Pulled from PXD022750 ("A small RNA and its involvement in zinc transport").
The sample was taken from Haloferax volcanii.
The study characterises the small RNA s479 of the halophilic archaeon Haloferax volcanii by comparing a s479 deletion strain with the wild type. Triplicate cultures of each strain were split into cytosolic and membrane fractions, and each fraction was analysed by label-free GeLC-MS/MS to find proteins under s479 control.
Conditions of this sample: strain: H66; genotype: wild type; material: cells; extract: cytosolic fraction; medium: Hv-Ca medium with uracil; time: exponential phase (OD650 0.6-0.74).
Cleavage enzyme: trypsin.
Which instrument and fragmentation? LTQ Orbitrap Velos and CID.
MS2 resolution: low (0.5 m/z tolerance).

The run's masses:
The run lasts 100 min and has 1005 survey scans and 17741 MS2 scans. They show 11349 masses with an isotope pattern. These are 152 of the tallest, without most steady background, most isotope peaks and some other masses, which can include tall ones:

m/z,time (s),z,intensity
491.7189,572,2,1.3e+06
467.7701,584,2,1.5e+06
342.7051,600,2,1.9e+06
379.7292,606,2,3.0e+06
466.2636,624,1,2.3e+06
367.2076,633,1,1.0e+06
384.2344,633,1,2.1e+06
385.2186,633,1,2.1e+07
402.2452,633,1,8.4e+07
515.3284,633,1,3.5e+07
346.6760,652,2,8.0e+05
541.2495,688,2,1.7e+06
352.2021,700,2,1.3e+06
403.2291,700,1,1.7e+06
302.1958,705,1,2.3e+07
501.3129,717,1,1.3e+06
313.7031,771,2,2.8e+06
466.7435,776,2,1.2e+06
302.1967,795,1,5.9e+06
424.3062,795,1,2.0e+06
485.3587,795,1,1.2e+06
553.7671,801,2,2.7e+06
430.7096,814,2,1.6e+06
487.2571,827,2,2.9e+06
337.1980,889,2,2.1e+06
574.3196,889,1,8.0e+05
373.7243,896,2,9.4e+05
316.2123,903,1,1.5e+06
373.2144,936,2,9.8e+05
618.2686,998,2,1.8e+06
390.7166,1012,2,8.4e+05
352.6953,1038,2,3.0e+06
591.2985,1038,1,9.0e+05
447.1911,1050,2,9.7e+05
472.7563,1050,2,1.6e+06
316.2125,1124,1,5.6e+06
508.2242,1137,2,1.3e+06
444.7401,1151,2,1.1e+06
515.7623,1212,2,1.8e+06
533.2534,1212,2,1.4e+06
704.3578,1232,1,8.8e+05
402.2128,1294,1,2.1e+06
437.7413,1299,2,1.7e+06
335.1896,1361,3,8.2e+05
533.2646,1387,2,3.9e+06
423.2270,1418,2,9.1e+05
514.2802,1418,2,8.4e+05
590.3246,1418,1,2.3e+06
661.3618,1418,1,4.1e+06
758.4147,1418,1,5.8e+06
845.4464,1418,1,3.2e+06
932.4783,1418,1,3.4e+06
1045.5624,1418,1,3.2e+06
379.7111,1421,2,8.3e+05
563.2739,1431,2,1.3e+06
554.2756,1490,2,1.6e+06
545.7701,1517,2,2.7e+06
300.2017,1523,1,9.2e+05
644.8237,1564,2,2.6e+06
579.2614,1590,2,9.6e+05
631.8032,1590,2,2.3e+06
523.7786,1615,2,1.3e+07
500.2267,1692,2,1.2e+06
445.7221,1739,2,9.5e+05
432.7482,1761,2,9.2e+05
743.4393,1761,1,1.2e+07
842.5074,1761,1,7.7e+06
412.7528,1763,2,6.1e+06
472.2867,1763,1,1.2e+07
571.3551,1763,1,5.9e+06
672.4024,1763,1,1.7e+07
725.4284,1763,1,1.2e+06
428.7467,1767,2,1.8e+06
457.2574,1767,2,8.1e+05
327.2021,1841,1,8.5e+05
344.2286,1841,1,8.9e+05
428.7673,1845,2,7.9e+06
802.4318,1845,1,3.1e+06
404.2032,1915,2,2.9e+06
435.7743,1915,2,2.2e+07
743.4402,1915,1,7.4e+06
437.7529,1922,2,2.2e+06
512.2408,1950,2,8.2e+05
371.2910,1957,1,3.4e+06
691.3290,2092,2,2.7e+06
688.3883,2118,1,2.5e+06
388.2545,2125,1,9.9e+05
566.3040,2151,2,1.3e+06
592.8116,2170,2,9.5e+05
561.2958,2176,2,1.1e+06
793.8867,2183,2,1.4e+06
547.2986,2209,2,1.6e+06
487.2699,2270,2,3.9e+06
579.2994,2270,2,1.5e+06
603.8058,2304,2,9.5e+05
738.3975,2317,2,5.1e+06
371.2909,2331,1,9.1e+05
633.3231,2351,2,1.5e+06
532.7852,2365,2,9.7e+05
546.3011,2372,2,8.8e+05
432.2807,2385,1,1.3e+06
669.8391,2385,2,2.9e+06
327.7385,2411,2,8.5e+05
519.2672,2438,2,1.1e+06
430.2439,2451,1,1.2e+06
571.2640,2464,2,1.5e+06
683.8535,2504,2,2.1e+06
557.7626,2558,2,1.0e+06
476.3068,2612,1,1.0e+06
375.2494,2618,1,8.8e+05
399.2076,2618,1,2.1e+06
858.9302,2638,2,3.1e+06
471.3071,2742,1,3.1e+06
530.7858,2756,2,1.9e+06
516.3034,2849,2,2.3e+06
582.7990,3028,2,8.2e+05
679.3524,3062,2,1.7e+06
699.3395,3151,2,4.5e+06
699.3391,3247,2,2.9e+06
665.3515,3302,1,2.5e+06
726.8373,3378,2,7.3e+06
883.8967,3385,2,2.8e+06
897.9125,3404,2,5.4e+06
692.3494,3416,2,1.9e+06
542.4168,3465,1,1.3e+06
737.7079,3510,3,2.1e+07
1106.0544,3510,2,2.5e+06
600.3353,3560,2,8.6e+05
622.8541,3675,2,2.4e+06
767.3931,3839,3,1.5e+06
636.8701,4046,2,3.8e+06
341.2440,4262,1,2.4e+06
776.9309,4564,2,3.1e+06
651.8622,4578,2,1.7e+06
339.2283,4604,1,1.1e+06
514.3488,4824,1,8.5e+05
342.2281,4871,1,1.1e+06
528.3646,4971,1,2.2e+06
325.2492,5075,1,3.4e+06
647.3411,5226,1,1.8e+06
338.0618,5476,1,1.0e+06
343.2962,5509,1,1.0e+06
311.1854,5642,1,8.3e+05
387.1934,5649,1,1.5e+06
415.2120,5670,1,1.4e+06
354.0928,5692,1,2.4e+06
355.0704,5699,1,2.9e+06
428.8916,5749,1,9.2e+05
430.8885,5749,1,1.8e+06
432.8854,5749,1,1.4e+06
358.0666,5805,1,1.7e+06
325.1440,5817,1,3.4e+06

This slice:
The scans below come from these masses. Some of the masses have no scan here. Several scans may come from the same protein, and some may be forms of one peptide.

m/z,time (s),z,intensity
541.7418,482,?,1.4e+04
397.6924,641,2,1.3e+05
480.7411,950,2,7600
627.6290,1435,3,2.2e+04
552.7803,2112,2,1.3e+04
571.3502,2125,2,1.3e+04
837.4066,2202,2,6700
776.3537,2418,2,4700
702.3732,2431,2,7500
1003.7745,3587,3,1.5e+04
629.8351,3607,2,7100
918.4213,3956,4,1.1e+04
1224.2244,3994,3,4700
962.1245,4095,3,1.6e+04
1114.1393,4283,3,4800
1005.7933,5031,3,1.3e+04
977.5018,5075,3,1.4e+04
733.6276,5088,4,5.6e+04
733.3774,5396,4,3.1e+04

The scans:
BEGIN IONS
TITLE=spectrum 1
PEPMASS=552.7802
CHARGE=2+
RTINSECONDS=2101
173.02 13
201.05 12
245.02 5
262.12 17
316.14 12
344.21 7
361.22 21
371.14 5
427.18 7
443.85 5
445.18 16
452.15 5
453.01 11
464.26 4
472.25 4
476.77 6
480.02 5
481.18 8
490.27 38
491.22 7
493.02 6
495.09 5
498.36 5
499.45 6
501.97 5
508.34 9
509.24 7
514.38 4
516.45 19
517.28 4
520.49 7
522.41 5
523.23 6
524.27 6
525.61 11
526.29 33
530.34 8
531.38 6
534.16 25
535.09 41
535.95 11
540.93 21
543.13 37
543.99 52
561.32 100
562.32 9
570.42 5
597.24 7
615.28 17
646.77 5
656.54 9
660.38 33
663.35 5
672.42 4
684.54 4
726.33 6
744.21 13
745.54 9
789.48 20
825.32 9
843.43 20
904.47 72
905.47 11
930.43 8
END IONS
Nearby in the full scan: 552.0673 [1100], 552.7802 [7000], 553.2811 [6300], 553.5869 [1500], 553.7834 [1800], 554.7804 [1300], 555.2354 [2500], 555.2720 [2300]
Explained peaks: y2 +SR 262.12, y3 +V 361.22, y4 +E 490.27, y5 +A 561.32, y6 +V 660.38, y7 +E 789.48, y8 +D 904.47, y8++ 453.01, b2 +SL 201.05, b3 +D 316.14, b4 +E 445.18, b6 +VA 615.28, b7 +E 744.21, b8 +V 843.43, b9 +S 930.43, y3-NH3 344.21, y4-H2O 472.25, b4-H2O 427.18, b5-H2O 526.29, b6-H2O 597.24, b7-H2O 726.33, b8-H2O 825.32, a2 173.02, p-H2O++ 543.99, y4 isotope 491.22, y5 isotope 562.32, y8 isotope 905.47
Interpretation: SLDEVAEVSR 0.99
Source protein: Transcription initiation factor IIB (tfb5, D4GYB5)

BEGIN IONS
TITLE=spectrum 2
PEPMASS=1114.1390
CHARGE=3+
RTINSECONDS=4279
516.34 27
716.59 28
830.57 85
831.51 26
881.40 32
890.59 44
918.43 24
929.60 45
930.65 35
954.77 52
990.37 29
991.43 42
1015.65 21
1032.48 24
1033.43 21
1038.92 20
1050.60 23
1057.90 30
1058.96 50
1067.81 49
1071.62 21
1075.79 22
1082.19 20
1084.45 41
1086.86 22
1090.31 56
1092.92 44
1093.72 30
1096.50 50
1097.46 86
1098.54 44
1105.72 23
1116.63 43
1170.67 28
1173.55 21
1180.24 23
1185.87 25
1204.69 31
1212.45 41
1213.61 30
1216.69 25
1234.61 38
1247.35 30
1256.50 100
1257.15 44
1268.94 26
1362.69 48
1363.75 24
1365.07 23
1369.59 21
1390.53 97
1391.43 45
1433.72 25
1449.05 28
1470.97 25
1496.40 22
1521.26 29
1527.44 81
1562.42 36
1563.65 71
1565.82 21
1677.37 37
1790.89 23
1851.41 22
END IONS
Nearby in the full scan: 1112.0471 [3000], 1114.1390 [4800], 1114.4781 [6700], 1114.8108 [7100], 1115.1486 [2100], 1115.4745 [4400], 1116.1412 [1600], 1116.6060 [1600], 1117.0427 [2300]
Explained peaks: y4 516.34, y8 830.57, y9 +V 929.60, y10 +Q 1057.90, y18++ 954.77, y21++ +AEA 1090.31, y23++ +DE 1212.45, y24++ +I 1268.94, y27++ +GDA 1390.53, y29++ +IV 1496.40, b9 918.43, b13 1362.69, b14 +A 1433.72, b24++ 1256.50, b10-H2O 1015.65, b24-H2O++ 1247.35, y19++ or b19-H2O++ 990.37, y8 isotope 831.51, b13 isotope 1363.75
Interpretation: M[Oxidation]DSIVGDAIDEAEAEDM[Oxidation]GDESAQVDGAANINR 0.90
Source protein: Cell division protein FtsZ 1 (ftsZ1, Q48327)

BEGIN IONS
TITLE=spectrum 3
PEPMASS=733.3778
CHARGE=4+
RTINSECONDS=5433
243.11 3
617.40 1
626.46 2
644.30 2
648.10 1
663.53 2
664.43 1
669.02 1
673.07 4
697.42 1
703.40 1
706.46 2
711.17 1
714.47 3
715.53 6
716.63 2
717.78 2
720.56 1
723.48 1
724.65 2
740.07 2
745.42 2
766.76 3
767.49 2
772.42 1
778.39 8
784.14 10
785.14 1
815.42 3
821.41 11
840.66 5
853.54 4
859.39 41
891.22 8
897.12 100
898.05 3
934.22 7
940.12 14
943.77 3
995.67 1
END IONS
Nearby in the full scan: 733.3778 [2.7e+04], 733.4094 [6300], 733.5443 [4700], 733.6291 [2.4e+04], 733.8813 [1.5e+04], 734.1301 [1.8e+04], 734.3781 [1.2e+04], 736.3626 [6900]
Explained peaks: y14++ 784.14, y21+++ 778.39, y22+++ +E 821.41, y23+++ +N 859.39, y25+++ +EI 940.12, b2 +IE 243.11, b6 714.47, b7 +T 815.42, y16++ or y24+++ 897.12
Interpretation: IEINEDTGEHLISGQGELHLEVITQR 0.99
Source protein: Elongation factor 2 (fusA, A0A558GC71)

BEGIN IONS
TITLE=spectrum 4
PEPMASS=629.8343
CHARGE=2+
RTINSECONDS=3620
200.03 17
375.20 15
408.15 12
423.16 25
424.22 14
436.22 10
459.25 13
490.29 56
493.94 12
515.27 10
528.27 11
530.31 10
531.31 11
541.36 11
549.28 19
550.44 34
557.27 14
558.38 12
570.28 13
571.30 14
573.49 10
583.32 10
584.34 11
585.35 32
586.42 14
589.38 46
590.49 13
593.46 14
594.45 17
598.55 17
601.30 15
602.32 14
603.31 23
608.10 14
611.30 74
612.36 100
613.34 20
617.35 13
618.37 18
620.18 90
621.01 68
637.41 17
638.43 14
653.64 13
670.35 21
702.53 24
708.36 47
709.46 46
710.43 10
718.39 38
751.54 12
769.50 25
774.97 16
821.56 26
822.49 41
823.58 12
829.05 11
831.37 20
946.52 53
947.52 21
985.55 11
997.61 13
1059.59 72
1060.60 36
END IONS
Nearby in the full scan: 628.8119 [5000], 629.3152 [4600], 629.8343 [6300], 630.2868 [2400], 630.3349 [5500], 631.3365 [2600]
Explained peaks: y3 +LSR 375.20, y4 +D 490.29, y5 +V 589.38, y6 +L 702.53, y7 +E 831.37, y8 +D 946.52, y9 +L 1059.59, y9++ 530.31, y10++ +Q 594.45, b2 +AQ 200.03, b5 +LDE 557.27, b6 +L 670.35, b7 +V 769.50, b9 +DL 997.61, y5 isotope 590.49, y8 isotope 947.52, y9 isotope 1060.60
Interpretation: AQLDELVDLSR 0.99
Source protein: AsnC family transcriptional regulator (FQA18_10415, A0A6C0UTC1)

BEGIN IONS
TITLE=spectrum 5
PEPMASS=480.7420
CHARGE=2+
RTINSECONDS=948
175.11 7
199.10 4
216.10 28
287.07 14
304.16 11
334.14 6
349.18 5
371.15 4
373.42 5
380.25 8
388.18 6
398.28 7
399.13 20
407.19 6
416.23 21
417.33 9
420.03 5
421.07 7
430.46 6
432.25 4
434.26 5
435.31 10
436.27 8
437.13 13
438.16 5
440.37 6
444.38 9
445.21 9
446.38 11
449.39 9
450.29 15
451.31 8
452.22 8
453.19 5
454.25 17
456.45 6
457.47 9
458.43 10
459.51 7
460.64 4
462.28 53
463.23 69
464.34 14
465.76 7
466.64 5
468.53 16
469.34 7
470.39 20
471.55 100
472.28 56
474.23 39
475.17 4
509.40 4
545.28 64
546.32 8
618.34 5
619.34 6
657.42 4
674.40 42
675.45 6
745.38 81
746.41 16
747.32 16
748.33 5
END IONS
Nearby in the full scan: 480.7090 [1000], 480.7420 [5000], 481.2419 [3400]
Explained peaks: y1 +R 175.11, y2 +E 304.16, y4 +GL 474.23, y5 +A 545.28, y6 +E 674.40, y7 +A 745.38, b2 +TN 216.10, b3 +A 287.07, b4 +E 416.23, b2-NH3 199.10, b4-NH3 399.13, a4 388.18, p-H2O++ 471.55, y4 isotope 475.17, y5 isotope 546.32, y6 isotope 675.45, y7 isotope 746.41
Interpretation: TNAEAGLER 0.99
Source protein: Cell division protein FtsZ 1 (ftsZ1, Q48327)

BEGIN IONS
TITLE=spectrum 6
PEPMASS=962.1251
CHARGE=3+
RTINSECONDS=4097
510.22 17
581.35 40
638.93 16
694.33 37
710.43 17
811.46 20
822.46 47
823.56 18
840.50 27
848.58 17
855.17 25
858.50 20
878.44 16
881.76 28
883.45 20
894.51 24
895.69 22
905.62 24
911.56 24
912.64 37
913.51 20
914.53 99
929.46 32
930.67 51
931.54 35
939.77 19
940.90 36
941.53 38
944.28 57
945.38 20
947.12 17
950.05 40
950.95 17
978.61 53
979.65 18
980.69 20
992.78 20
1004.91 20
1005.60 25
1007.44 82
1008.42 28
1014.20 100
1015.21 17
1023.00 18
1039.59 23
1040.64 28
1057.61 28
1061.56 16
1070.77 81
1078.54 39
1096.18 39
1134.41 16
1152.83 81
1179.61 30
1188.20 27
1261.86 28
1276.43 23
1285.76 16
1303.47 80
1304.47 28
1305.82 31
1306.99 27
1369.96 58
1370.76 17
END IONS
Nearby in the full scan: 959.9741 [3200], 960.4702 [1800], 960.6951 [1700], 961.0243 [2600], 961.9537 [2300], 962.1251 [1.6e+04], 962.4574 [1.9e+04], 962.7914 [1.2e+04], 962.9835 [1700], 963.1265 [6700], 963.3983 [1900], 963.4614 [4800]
Explained peaks: y4 510.22, y5 +A 581.35, y6 +L 694.33, y7 +Q 822.46, y9 +GQ 1007.44, y10 +A 1078.54, y11 +T 1179.61, y17++ 914.53, y18++ +A 950.05, y19++ +G 978.61, y20++ +A 1014.20, y21++ +L 1070.77, b8 858.50, b9 +A 929.46, b11 +GA 1057.61, b19++ 939.77, b22++ +GQQ 1096.18, b23++ +L 1152.83, b24++ +A 1188.20, b27++ +M[Oxidation]DT 1369.96, b8-H2O 840.50, b9-H2O 911.56, b11-H2O 1039.59, b11-NH3 1040.64, b19-H2O++ 930.67, b21-H2O++ 1023.00, y10-NH3 or y21-H2O++ 1061.56, b25++ or b13 1261.86, y7 isotope 823.56, y9 isotope 1008.42
Interpretation: TTLSDNLLAGAGM[Oxidation]ISDETAGQQLAM[Oxidation]DTK 0.90
Source protein: Elongation factor 2 (fusA, A0A558GC71)

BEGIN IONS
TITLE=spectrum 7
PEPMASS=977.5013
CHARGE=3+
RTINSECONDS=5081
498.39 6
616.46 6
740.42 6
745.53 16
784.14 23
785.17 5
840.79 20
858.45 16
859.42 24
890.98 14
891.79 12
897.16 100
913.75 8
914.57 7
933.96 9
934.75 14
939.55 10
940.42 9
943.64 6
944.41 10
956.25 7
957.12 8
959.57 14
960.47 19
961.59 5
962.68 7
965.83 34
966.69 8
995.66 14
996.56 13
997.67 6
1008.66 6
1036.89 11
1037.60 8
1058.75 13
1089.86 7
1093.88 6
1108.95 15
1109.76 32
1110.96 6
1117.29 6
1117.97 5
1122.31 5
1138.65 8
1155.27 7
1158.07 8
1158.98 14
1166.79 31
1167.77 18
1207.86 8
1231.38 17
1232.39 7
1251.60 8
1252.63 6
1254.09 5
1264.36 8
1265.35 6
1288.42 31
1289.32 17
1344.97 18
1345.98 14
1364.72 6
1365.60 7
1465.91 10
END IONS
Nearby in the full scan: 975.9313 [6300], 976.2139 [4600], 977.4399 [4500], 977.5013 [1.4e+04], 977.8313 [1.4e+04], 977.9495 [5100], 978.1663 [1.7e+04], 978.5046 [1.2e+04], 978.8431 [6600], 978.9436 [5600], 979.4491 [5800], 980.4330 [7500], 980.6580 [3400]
Explained peaks: y5 616.46, y6 +E 745.53, y7 +L 858.45, y8 +H 995.66, y8++ 498.39, y13++ 740.42, y14++ +S 784.14, y15++ +I 840.79, y17++ +HL 965.83, y19++ +GE 1058.75, y21++ +DT 1166.79, y22++ +E 1231.38, y23++ +N 1288.42, y23+++ 859.42, y24++ +I 1344.97, b10 1138.65, b11 +L 1251.60, b12 +I 1364.72, b19++ 1036.89, b20++ +L 1093.88, b22++ +EV 1207.86, b23++ +I 1264.36, b18-H2O++ 959.57, y16++ or y24+++ 897.16, y9 or y20++ 1108.95, b11 isotope 1252.63, b12 isotope 1365.60
Interpretation: IEINEDTGEHLISGQGELHLEVITQR 0.99
Source protein: Elongation factor 2 (fusA, A0A558GC71)

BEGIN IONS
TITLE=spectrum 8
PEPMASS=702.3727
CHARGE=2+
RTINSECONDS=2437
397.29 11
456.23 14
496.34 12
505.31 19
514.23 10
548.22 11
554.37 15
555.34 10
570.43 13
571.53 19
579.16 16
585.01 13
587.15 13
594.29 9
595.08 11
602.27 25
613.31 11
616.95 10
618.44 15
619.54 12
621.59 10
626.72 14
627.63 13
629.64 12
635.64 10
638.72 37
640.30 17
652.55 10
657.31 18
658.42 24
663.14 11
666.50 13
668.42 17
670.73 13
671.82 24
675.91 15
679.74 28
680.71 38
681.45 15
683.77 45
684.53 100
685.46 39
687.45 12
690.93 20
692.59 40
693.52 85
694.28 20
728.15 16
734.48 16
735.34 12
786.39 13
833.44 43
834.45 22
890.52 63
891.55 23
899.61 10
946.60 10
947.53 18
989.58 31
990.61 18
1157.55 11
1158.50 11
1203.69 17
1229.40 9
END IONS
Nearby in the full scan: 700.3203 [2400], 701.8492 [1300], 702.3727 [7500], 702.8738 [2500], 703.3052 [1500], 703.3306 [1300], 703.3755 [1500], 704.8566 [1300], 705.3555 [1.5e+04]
Explained peaks: y5 505.31, y6 +L 618.44, y8 +SQ 833.44, y9 +G 890.52, y10 +V 989.58, y12 +TI 1203.69, b6 571.53, b7 +S 658.42, b9 +QL 899.61, b4-H2O 397.29, b5-H2O 496.34, p-H2O++ 693.52, y8 isotope 834.45, y9 isotope 891.55, y10 isotope 990.61
Interpretation: TVTIVGSQLGDEGK 0.99
Source protein: Adenylosuccinate synthetase (purA, A0A8T5C6B5)

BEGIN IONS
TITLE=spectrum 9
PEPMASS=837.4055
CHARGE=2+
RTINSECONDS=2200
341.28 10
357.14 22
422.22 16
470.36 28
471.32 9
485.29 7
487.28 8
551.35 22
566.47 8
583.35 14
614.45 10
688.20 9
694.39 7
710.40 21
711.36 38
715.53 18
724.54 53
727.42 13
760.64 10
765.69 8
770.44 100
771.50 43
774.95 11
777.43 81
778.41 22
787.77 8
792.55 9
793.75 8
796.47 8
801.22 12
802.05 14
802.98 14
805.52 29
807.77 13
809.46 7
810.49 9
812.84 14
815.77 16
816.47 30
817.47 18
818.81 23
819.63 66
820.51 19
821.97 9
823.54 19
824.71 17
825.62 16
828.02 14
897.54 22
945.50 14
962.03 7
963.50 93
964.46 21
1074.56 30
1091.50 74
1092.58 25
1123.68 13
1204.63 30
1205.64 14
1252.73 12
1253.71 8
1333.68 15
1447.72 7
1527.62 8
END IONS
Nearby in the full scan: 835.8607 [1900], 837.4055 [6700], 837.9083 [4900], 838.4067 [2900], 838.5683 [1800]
Explained peaks: y3 +M[Oxidation]QK 422.22, y4 +E 551.35, y6 +PE 777.43, y8 +EG 963.50, y9 +Q 1091.50, y10 +L 1204.63, y11 +E 1333.68, y12 +N 1447.72, y12++ 724.54, b3 +LIN 341.28, b4 +E 470.36, b5 +L 583.35, b6 +Q 711.36, b8 +EG 897.54, b10 +PE 1123.68, b11 +E 1252.73, b13 +M[Oxidation]Q 1527.62, y7-H2O 816.47, y8-H2O 945.50, y9-NH3 1074.56, b5-NH3 566.47, b6-NH3 694.39, b7-NH3 823.54, b4 isotope 471.32, y6 isotope 778.41, y7-H2O isotope 817.47, y8 isotope 964.46, y9 isotope 1092.58, y10 isotope 1205.64, b11 isotope 1253.71
Interpretation: LINELQEGPEEM[Oxidation]QK 0.99
Source protein: Elongation factor 2 (fusA, A0A558GC71)

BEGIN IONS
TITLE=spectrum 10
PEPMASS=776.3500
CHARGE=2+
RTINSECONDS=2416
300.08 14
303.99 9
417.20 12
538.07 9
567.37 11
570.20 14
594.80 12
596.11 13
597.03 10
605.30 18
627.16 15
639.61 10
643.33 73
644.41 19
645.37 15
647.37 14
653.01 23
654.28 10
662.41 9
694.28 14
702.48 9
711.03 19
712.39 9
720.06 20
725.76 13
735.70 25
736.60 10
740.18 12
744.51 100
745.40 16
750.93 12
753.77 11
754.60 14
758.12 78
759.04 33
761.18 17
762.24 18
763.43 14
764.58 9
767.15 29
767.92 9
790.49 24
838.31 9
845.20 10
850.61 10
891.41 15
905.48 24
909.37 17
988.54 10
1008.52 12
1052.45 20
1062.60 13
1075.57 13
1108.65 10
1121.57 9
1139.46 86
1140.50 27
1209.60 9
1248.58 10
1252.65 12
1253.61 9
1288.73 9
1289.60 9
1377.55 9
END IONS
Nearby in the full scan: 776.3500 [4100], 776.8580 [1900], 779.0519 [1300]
Explained peaks: y3 +LER 417.20, y5 +PE 643.33, y6 +M[Oxidation] 790.49, y7 +D 905.48, y8 +M[Oxidation] 1052.45, y9 +S 1139.46, y10 +I 1252.65, y12++ +GE 720.06, b3 +LGE 300.08, b6 +ISM[Oxidation] 647.37, b7 +D 762.24, b8 +M[Oxidation] 909.37, b11 +PEL 1248.58, b12 +E 1377.55, b8-H2O 891.41, y5 isotope 644.41, y9 isotope 1140.50, y10 isotope 1253.61
Interpretation: LGEISM[Oxidation]DM[Oxidation]PELER 0.90
Source protein: Elongation factor 2 (fusA, A0A558GC71)

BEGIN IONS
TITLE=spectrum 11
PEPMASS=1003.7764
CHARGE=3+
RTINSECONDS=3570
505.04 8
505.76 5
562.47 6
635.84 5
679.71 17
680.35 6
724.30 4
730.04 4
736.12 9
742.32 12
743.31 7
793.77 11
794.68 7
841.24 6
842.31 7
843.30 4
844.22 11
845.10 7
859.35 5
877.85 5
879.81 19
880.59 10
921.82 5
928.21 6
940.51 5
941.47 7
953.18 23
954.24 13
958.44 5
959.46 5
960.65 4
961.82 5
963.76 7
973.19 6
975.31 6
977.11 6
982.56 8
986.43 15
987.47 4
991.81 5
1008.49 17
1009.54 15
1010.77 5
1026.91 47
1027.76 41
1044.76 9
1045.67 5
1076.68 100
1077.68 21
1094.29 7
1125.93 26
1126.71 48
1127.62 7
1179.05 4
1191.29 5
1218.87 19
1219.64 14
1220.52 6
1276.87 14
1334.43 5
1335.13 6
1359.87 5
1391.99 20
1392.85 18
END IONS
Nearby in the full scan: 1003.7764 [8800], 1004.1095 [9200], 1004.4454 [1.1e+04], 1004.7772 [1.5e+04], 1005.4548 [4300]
Explained peaks: y10 1008.49, y14++ 736.12, y16++ +TD 844.22, y17++ +A 879.81, y18++ +M[Oxidation] 953.18, y19++ +F 1026.91, y21++ +VV 1125.93, y23++ +GE 1218.87, b8 859.35, b9 +V 958.44, b7-H2O 742.32, b8-H2O 841.24, y15++ or y22+++ 793.77, b7-H2O isotope 743.31
Interpretation: EVDDDGEVVFM[Oxidation]ATDISM[Oxidation]DPHAGEIATGR 0.90
Source protein: Elongation factor 2 (fusA, A0A558GC71)

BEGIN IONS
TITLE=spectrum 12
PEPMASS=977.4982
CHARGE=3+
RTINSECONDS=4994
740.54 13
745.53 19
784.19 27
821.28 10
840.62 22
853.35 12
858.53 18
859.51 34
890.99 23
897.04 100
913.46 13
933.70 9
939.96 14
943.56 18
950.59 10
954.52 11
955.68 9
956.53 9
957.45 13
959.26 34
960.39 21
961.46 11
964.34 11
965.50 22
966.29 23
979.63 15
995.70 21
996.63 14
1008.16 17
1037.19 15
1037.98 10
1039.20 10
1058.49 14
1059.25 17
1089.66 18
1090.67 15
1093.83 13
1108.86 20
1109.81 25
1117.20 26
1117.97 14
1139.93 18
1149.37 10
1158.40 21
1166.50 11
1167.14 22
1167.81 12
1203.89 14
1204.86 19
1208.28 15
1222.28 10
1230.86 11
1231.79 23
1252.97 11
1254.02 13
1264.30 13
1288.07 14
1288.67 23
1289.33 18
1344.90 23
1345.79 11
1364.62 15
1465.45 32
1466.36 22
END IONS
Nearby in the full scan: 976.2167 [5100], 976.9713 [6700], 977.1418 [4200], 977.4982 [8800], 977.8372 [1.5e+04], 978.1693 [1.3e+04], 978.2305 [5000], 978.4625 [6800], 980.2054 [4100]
The same precursor as scan 7. Recurring here: that scan's b23++, y6, y7, y8, y13++, y14++, y23+++ and y24++.
Explained peaks: y6 745.53, y7 +L 858.53, y8 +H 995.70, y9 +L 1108.86, y13++ 740.54, y14++ +S 784.19, y23+++ 859.51, y24++ +I 1344.90, b12 1364.62, b19++ 1037.19, b20++ +L 1093.83, b23++ +EVI 1264.30, y15++ or y7-H2O 840.62, y16++ or y24+++ 897.04, y8 isotope 996.63
Interpretation: IEINEDTGEHLISGQGELHLEVITQR 0.99
Source protein: Elongation factor 2 (fusA, A0A558GC71)

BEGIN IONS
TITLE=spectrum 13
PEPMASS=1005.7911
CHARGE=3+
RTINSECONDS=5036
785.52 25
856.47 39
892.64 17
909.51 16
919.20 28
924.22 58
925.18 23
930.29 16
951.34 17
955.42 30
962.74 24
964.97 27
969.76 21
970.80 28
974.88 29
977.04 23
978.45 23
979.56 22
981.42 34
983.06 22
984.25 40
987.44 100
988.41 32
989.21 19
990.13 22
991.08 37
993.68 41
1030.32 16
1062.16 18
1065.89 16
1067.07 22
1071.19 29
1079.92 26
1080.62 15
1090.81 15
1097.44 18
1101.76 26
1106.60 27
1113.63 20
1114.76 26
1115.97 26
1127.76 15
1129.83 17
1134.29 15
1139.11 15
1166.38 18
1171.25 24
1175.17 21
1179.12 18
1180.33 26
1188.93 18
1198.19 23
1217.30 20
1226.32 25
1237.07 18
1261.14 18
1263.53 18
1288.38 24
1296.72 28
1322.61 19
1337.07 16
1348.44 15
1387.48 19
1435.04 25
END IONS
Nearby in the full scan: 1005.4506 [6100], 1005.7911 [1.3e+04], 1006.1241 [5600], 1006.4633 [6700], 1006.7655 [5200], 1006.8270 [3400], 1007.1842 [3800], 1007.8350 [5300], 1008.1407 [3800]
Explained peaks: y7 785.52, y8 +A 856.47, y9 +V 955.42, y11 +GT 1113.63, y22++ 1226.32, b19++ 1079.92, b23++ 1261.14, b24++ +A 1296.72
Interpretation: GM[Oxidation]TEEKDYDWTVSVEDGTVAFGSALYK with an M+1 precursor 0.85
Source protein: Elongation factor 2 (fusA, A0A558GC71)

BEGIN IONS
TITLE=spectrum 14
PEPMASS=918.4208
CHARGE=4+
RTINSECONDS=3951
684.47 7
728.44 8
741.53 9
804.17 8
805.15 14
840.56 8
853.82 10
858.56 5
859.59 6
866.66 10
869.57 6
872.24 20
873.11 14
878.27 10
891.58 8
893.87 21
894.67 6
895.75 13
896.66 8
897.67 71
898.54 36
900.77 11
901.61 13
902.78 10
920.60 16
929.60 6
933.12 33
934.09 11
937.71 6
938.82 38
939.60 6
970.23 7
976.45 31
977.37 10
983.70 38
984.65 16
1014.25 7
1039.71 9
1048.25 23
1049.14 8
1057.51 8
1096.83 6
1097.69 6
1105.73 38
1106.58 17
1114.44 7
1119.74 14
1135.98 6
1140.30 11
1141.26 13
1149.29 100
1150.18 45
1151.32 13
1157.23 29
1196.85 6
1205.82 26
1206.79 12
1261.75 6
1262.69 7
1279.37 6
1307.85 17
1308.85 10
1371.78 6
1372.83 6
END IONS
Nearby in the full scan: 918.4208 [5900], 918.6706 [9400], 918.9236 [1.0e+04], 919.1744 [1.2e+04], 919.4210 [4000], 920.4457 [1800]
Compared with scan 6, the neutral mass is about 786.30 Da heavier. The peaks in common include scan 6's b11. Moved by the same mass, divided by the ion's charge: that scan's y17++ to 1307.85 (y23++ here), y19++ to 1371.78 (y25++ here).
Explained peaks: y6 805.15, y7 +K 933.12, y9 +DT 1149.29, y17++ 983.70, y18++ +E 1048.25, y19++ +D 1105.73, y21++ +IS 1205.82, y21+++ 804.17, y23++ +GM[Oxidation] 1307.85, y25++ +GA 1371.78, b11 1057.51, b12 +G 1114.44, y7 isotope 934.09, y9 isotope 1150.18
Interpretation: TTLSDNLLAGAGM[Oxidation]ISDETAGQQLAM[Oxidation]DTKEDEQER 0.99
Source protein: Elongation factor 2 (fusA, A0A558GC71)

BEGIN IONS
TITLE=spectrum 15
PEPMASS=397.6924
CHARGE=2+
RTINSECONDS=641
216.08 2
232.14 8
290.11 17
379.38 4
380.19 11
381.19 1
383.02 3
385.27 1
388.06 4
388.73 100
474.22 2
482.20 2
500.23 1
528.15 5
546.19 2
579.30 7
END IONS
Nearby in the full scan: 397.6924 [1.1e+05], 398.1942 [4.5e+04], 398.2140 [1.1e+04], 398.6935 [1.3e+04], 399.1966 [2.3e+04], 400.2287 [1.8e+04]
Explained peaks: y2 +GR 232.14, y5 +PSY 579.30, y5++ 290.11, b2 +QS 216.08, b4-NH3 383.02, b5-NH3 546.19, p-H2O++ 388.73
Interpretation: QSPSYGR 0.70
Source protein: Hornerin (HRNR, Q86YZ3, Homo sapiens), a common contaminant, if the peptide is right

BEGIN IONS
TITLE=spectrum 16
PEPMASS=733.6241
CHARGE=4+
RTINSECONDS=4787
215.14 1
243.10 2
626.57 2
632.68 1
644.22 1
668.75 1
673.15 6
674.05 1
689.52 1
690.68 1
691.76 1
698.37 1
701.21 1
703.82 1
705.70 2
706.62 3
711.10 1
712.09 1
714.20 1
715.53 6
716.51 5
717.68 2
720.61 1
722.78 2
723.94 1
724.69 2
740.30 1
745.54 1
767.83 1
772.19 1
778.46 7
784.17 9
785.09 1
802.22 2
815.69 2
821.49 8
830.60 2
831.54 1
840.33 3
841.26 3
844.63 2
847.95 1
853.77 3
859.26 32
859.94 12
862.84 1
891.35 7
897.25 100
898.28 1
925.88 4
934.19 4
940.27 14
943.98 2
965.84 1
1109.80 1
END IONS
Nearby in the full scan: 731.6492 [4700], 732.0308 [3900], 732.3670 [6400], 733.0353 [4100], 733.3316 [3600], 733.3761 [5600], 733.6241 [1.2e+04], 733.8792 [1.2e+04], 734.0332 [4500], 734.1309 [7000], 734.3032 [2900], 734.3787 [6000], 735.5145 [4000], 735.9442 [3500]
Relative to scan 3, this peptide measures about 0.99 Da heavier. Recurring here: scan 3's b2, y14++, y22+++ and y25+++.
Explained peaks: y14++ 784.17, y16++ +LI 897.25, y22+++ 821.49, y25+++ +EIN[Deamidated] 940.27, b2 +IE 243.10, b6 715.53
Interpretation: IEIN[Deamidated]EDTGEHLISGQGELHLEVITQR 0.50; IEINEDTGEHLISGQGELHLEVITQR with an M+1 precursor 0.20; IEINEDTGEHLISGQ[Deamidated]GELHLEVITQR 0.10
Source protein: Elongation factor 2 (fusA, A0A558GC71)

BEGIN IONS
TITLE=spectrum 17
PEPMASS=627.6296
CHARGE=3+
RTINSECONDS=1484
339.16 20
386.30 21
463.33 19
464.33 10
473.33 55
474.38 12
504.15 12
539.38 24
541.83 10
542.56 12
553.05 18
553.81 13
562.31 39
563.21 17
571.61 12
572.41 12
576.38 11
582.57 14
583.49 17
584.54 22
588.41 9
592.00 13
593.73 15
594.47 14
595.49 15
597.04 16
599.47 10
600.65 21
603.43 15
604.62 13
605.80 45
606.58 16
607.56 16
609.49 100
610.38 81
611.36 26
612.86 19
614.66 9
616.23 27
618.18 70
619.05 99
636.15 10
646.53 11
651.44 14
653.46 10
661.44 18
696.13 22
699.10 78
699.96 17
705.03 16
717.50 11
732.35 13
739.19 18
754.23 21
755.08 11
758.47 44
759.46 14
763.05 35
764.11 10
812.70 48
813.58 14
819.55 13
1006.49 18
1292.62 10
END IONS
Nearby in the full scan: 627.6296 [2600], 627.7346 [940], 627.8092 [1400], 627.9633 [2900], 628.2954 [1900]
Explained peaks: y3 +PNR 386.30, y4 +S 473.33, y7 +EGV 758.47, y11++ 605.80, y13++ +GE 699.10, y14++ +Q 763.05, y15++ +V 812.70, b13++ 705.03, b3-H2O 339.16, b6-H2O 653.46, b12-H2O++ 646.53, y10++ or b10++ 562.31, y4 isotope 474.38, y7 isotope 759.46
Interpretation: EQVQGESHEVEGVSPNR 0.99
Source protein: Elongation factor 2 (fusA, A0A558GC71)

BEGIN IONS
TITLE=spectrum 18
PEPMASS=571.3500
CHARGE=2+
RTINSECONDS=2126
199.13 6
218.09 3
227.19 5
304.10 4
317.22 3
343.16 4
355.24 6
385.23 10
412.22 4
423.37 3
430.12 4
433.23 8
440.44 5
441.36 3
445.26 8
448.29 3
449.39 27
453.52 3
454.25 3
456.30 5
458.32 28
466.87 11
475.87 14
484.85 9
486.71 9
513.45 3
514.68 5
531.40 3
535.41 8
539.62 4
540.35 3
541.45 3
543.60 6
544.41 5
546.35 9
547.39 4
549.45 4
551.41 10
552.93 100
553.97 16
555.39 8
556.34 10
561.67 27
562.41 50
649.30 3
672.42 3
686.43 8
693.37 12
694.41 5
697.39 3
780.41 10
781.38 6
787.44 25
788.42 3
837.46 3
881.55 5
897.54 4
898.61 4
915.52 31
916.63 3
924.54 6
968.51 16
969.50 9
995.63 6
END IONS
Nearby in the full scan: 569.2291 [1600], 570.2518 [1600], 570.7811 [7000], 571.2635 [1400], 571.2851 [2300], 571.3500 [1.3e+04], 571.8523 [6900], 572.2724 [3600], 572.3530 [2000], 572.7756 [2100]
Explained peaks: y2 +AK 218.09, y3 +V 317.22, y4 +Q 445.26, y6 +LQ 686.43, y7 +T 787.44, y8 +Q 915.52, y8++ 458.32, b2 +LI 227.19, b3 +Q 355.24, b4 +T 456.30, b6 +LQ 697.39, b8 +QV 924.54, b9 +A 995.63, y5-NH3 556.34, y7-H2O++ 385.23, y8-H2O 897.54, y8-H2O++ 449.39, b5-H2O 551.41, a2 199.13, p-H2O++ 562.41, y7 isotope 788.42, y8 isotope 916.63
Interpretation: LIQTLQQVAK 0.99
Source protein: Elongation factor 2 (fusA, A0A558GC71)

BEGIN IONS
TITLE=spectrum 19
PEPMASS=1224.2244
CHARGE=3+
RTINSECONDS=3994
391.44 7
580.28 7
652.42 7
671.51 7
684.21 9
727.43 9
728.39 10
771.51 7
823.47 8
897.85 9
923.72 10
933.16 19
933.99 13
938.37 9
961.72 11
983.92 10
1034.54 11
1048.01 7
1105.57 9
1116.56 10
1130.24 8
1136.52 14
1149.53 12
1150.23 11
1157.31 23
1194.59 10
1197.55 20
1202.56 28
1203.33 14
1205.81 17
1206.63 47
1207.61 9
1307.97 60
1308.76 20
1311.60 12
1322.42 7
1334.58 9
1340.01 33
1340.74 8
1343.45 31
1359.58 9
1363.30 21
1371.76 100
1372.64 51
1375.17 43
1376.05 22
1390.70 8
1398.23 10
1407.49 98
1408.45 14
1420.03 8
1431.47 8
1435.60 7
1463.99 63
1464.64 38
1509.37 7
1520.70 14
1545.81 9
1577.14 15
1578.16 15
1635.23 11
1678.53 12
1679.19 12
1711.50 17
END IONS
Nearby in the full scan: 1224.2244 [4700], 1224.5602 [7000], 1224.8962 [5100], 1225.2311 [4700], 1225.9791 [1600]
The same neutral mass as scan 14, in a different charge state. Shared peaks include scan 14's y17++, y18++, y21++, y23++ and y25++.
Explained peaks: y8 1034.54, y15++ 897.85, y17++ +TA 983.92, y18++ +E 1048.01, y21++ +ISD 1205.81, y23++ +GM[Oxidation] 1307.97, y24++ +A 1343.45, y25++ +G 1371.76, y26++ +A 1407.49, y27++ +L 1463.99, y28++ +L 1520.70, y30++ +DN 1635.23, y31++ +S 1678.53, y32+++ +L 1157.31, b14 1375.17, b16 +SD 1577.14, y24-H2O++ 1334.58, b14 isotope 1376.05, b16 isotope 1578.16
Interpretation: TTLSDNLLAGAGM[Oxidation]ISDETAGQQLAM[Oxidation]DTKEDEQER 0.99
Source protein: Elongation factor 2 (fusA, A0A558GC71)

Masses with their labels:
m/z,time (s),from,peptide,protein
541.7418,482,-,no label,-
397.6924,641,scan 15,QSPSYGR (uncertain),"HRNR of Homo sapiens, a contaminant, if the peptide is right"
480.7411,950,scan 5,TNAEAGLER,ftsZ1
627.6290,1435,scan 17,EQVQGESHEVEGVSPNR,fusA
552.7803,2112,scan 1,SLDEVAEVSR,tfb5
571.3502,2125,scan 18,LIQTLQQVAK,fusA
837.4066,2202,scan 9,LINELQEGPEEM[Oxidation]QK,fusA
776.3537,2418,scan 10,LGEISM[Oxidation]DM[Oxidation]PELER,fusA
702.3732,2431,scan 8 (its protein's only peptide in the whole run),TVTIVGSQLGDEGK,purA (rests on one peptide)
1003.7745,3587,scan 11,EVDDDGEVVFM[Oxidation]ATDISM[Oxidation]DPHAGEIATGR,fusA
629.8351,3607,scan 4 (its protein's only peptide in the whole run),AQLDELVDLSR,AsnC family transcriptional regulator (A0A6C0UTC1) (rests on one peptide)
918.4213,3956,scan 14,TTLSDNLLAGAGM[Oxidation]ISDETAGQQLAM[Oxidation]DTKEDEQER,fusA
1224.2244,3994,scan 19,TTLSDNLLAGAGM[Oxidation]ISDETAGQQLAM[Oxidation]DTKEDEQER,fusA
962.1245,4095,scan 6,TTLSDNLLAGAGM[Oxidation]ISDETAGQQLAM[Oxidation]DTK,fusA
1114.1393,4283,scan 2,M[Oxidation]DSIVGDAIDEAEAEDM[Oxidation]GDESAQVDGAANINR,ftsZ1
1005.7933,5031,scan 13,GM[Oxidation]TEEKDYDWTVSVEDGTVAFGSALYK with an M+1 precursor,fusA
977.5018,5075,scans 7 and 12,IEINEDTGEHLISGQGELHLEVITQR,fusA
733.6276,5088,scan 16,IEIN[Deamidated]EDTGEHLISGQGELHLEVITQR (modification uncertain),fusA
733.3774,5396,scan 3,IEINEDTGEHLISGQGELHLEVITQR,fusA

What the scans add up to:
- Scans 2 and 5: 2 peptides of Cell division protein FtsZ 1 (ftsZ1, Q48327). These scans cover residues 1-32 and 183-191 of its 379 residues.
- Scans 3, 6, 7, 9, 10, 11, 12, 13, 14, 16, 17, 18 and 19: 9 peptides of Elongation factor 2 (fusA, A0A558GC71). These scans cover residues 35-68, 153-166, 181-207, 284-311, 406-415, 422-447, 467-483 and 504-516 of its 727 residues.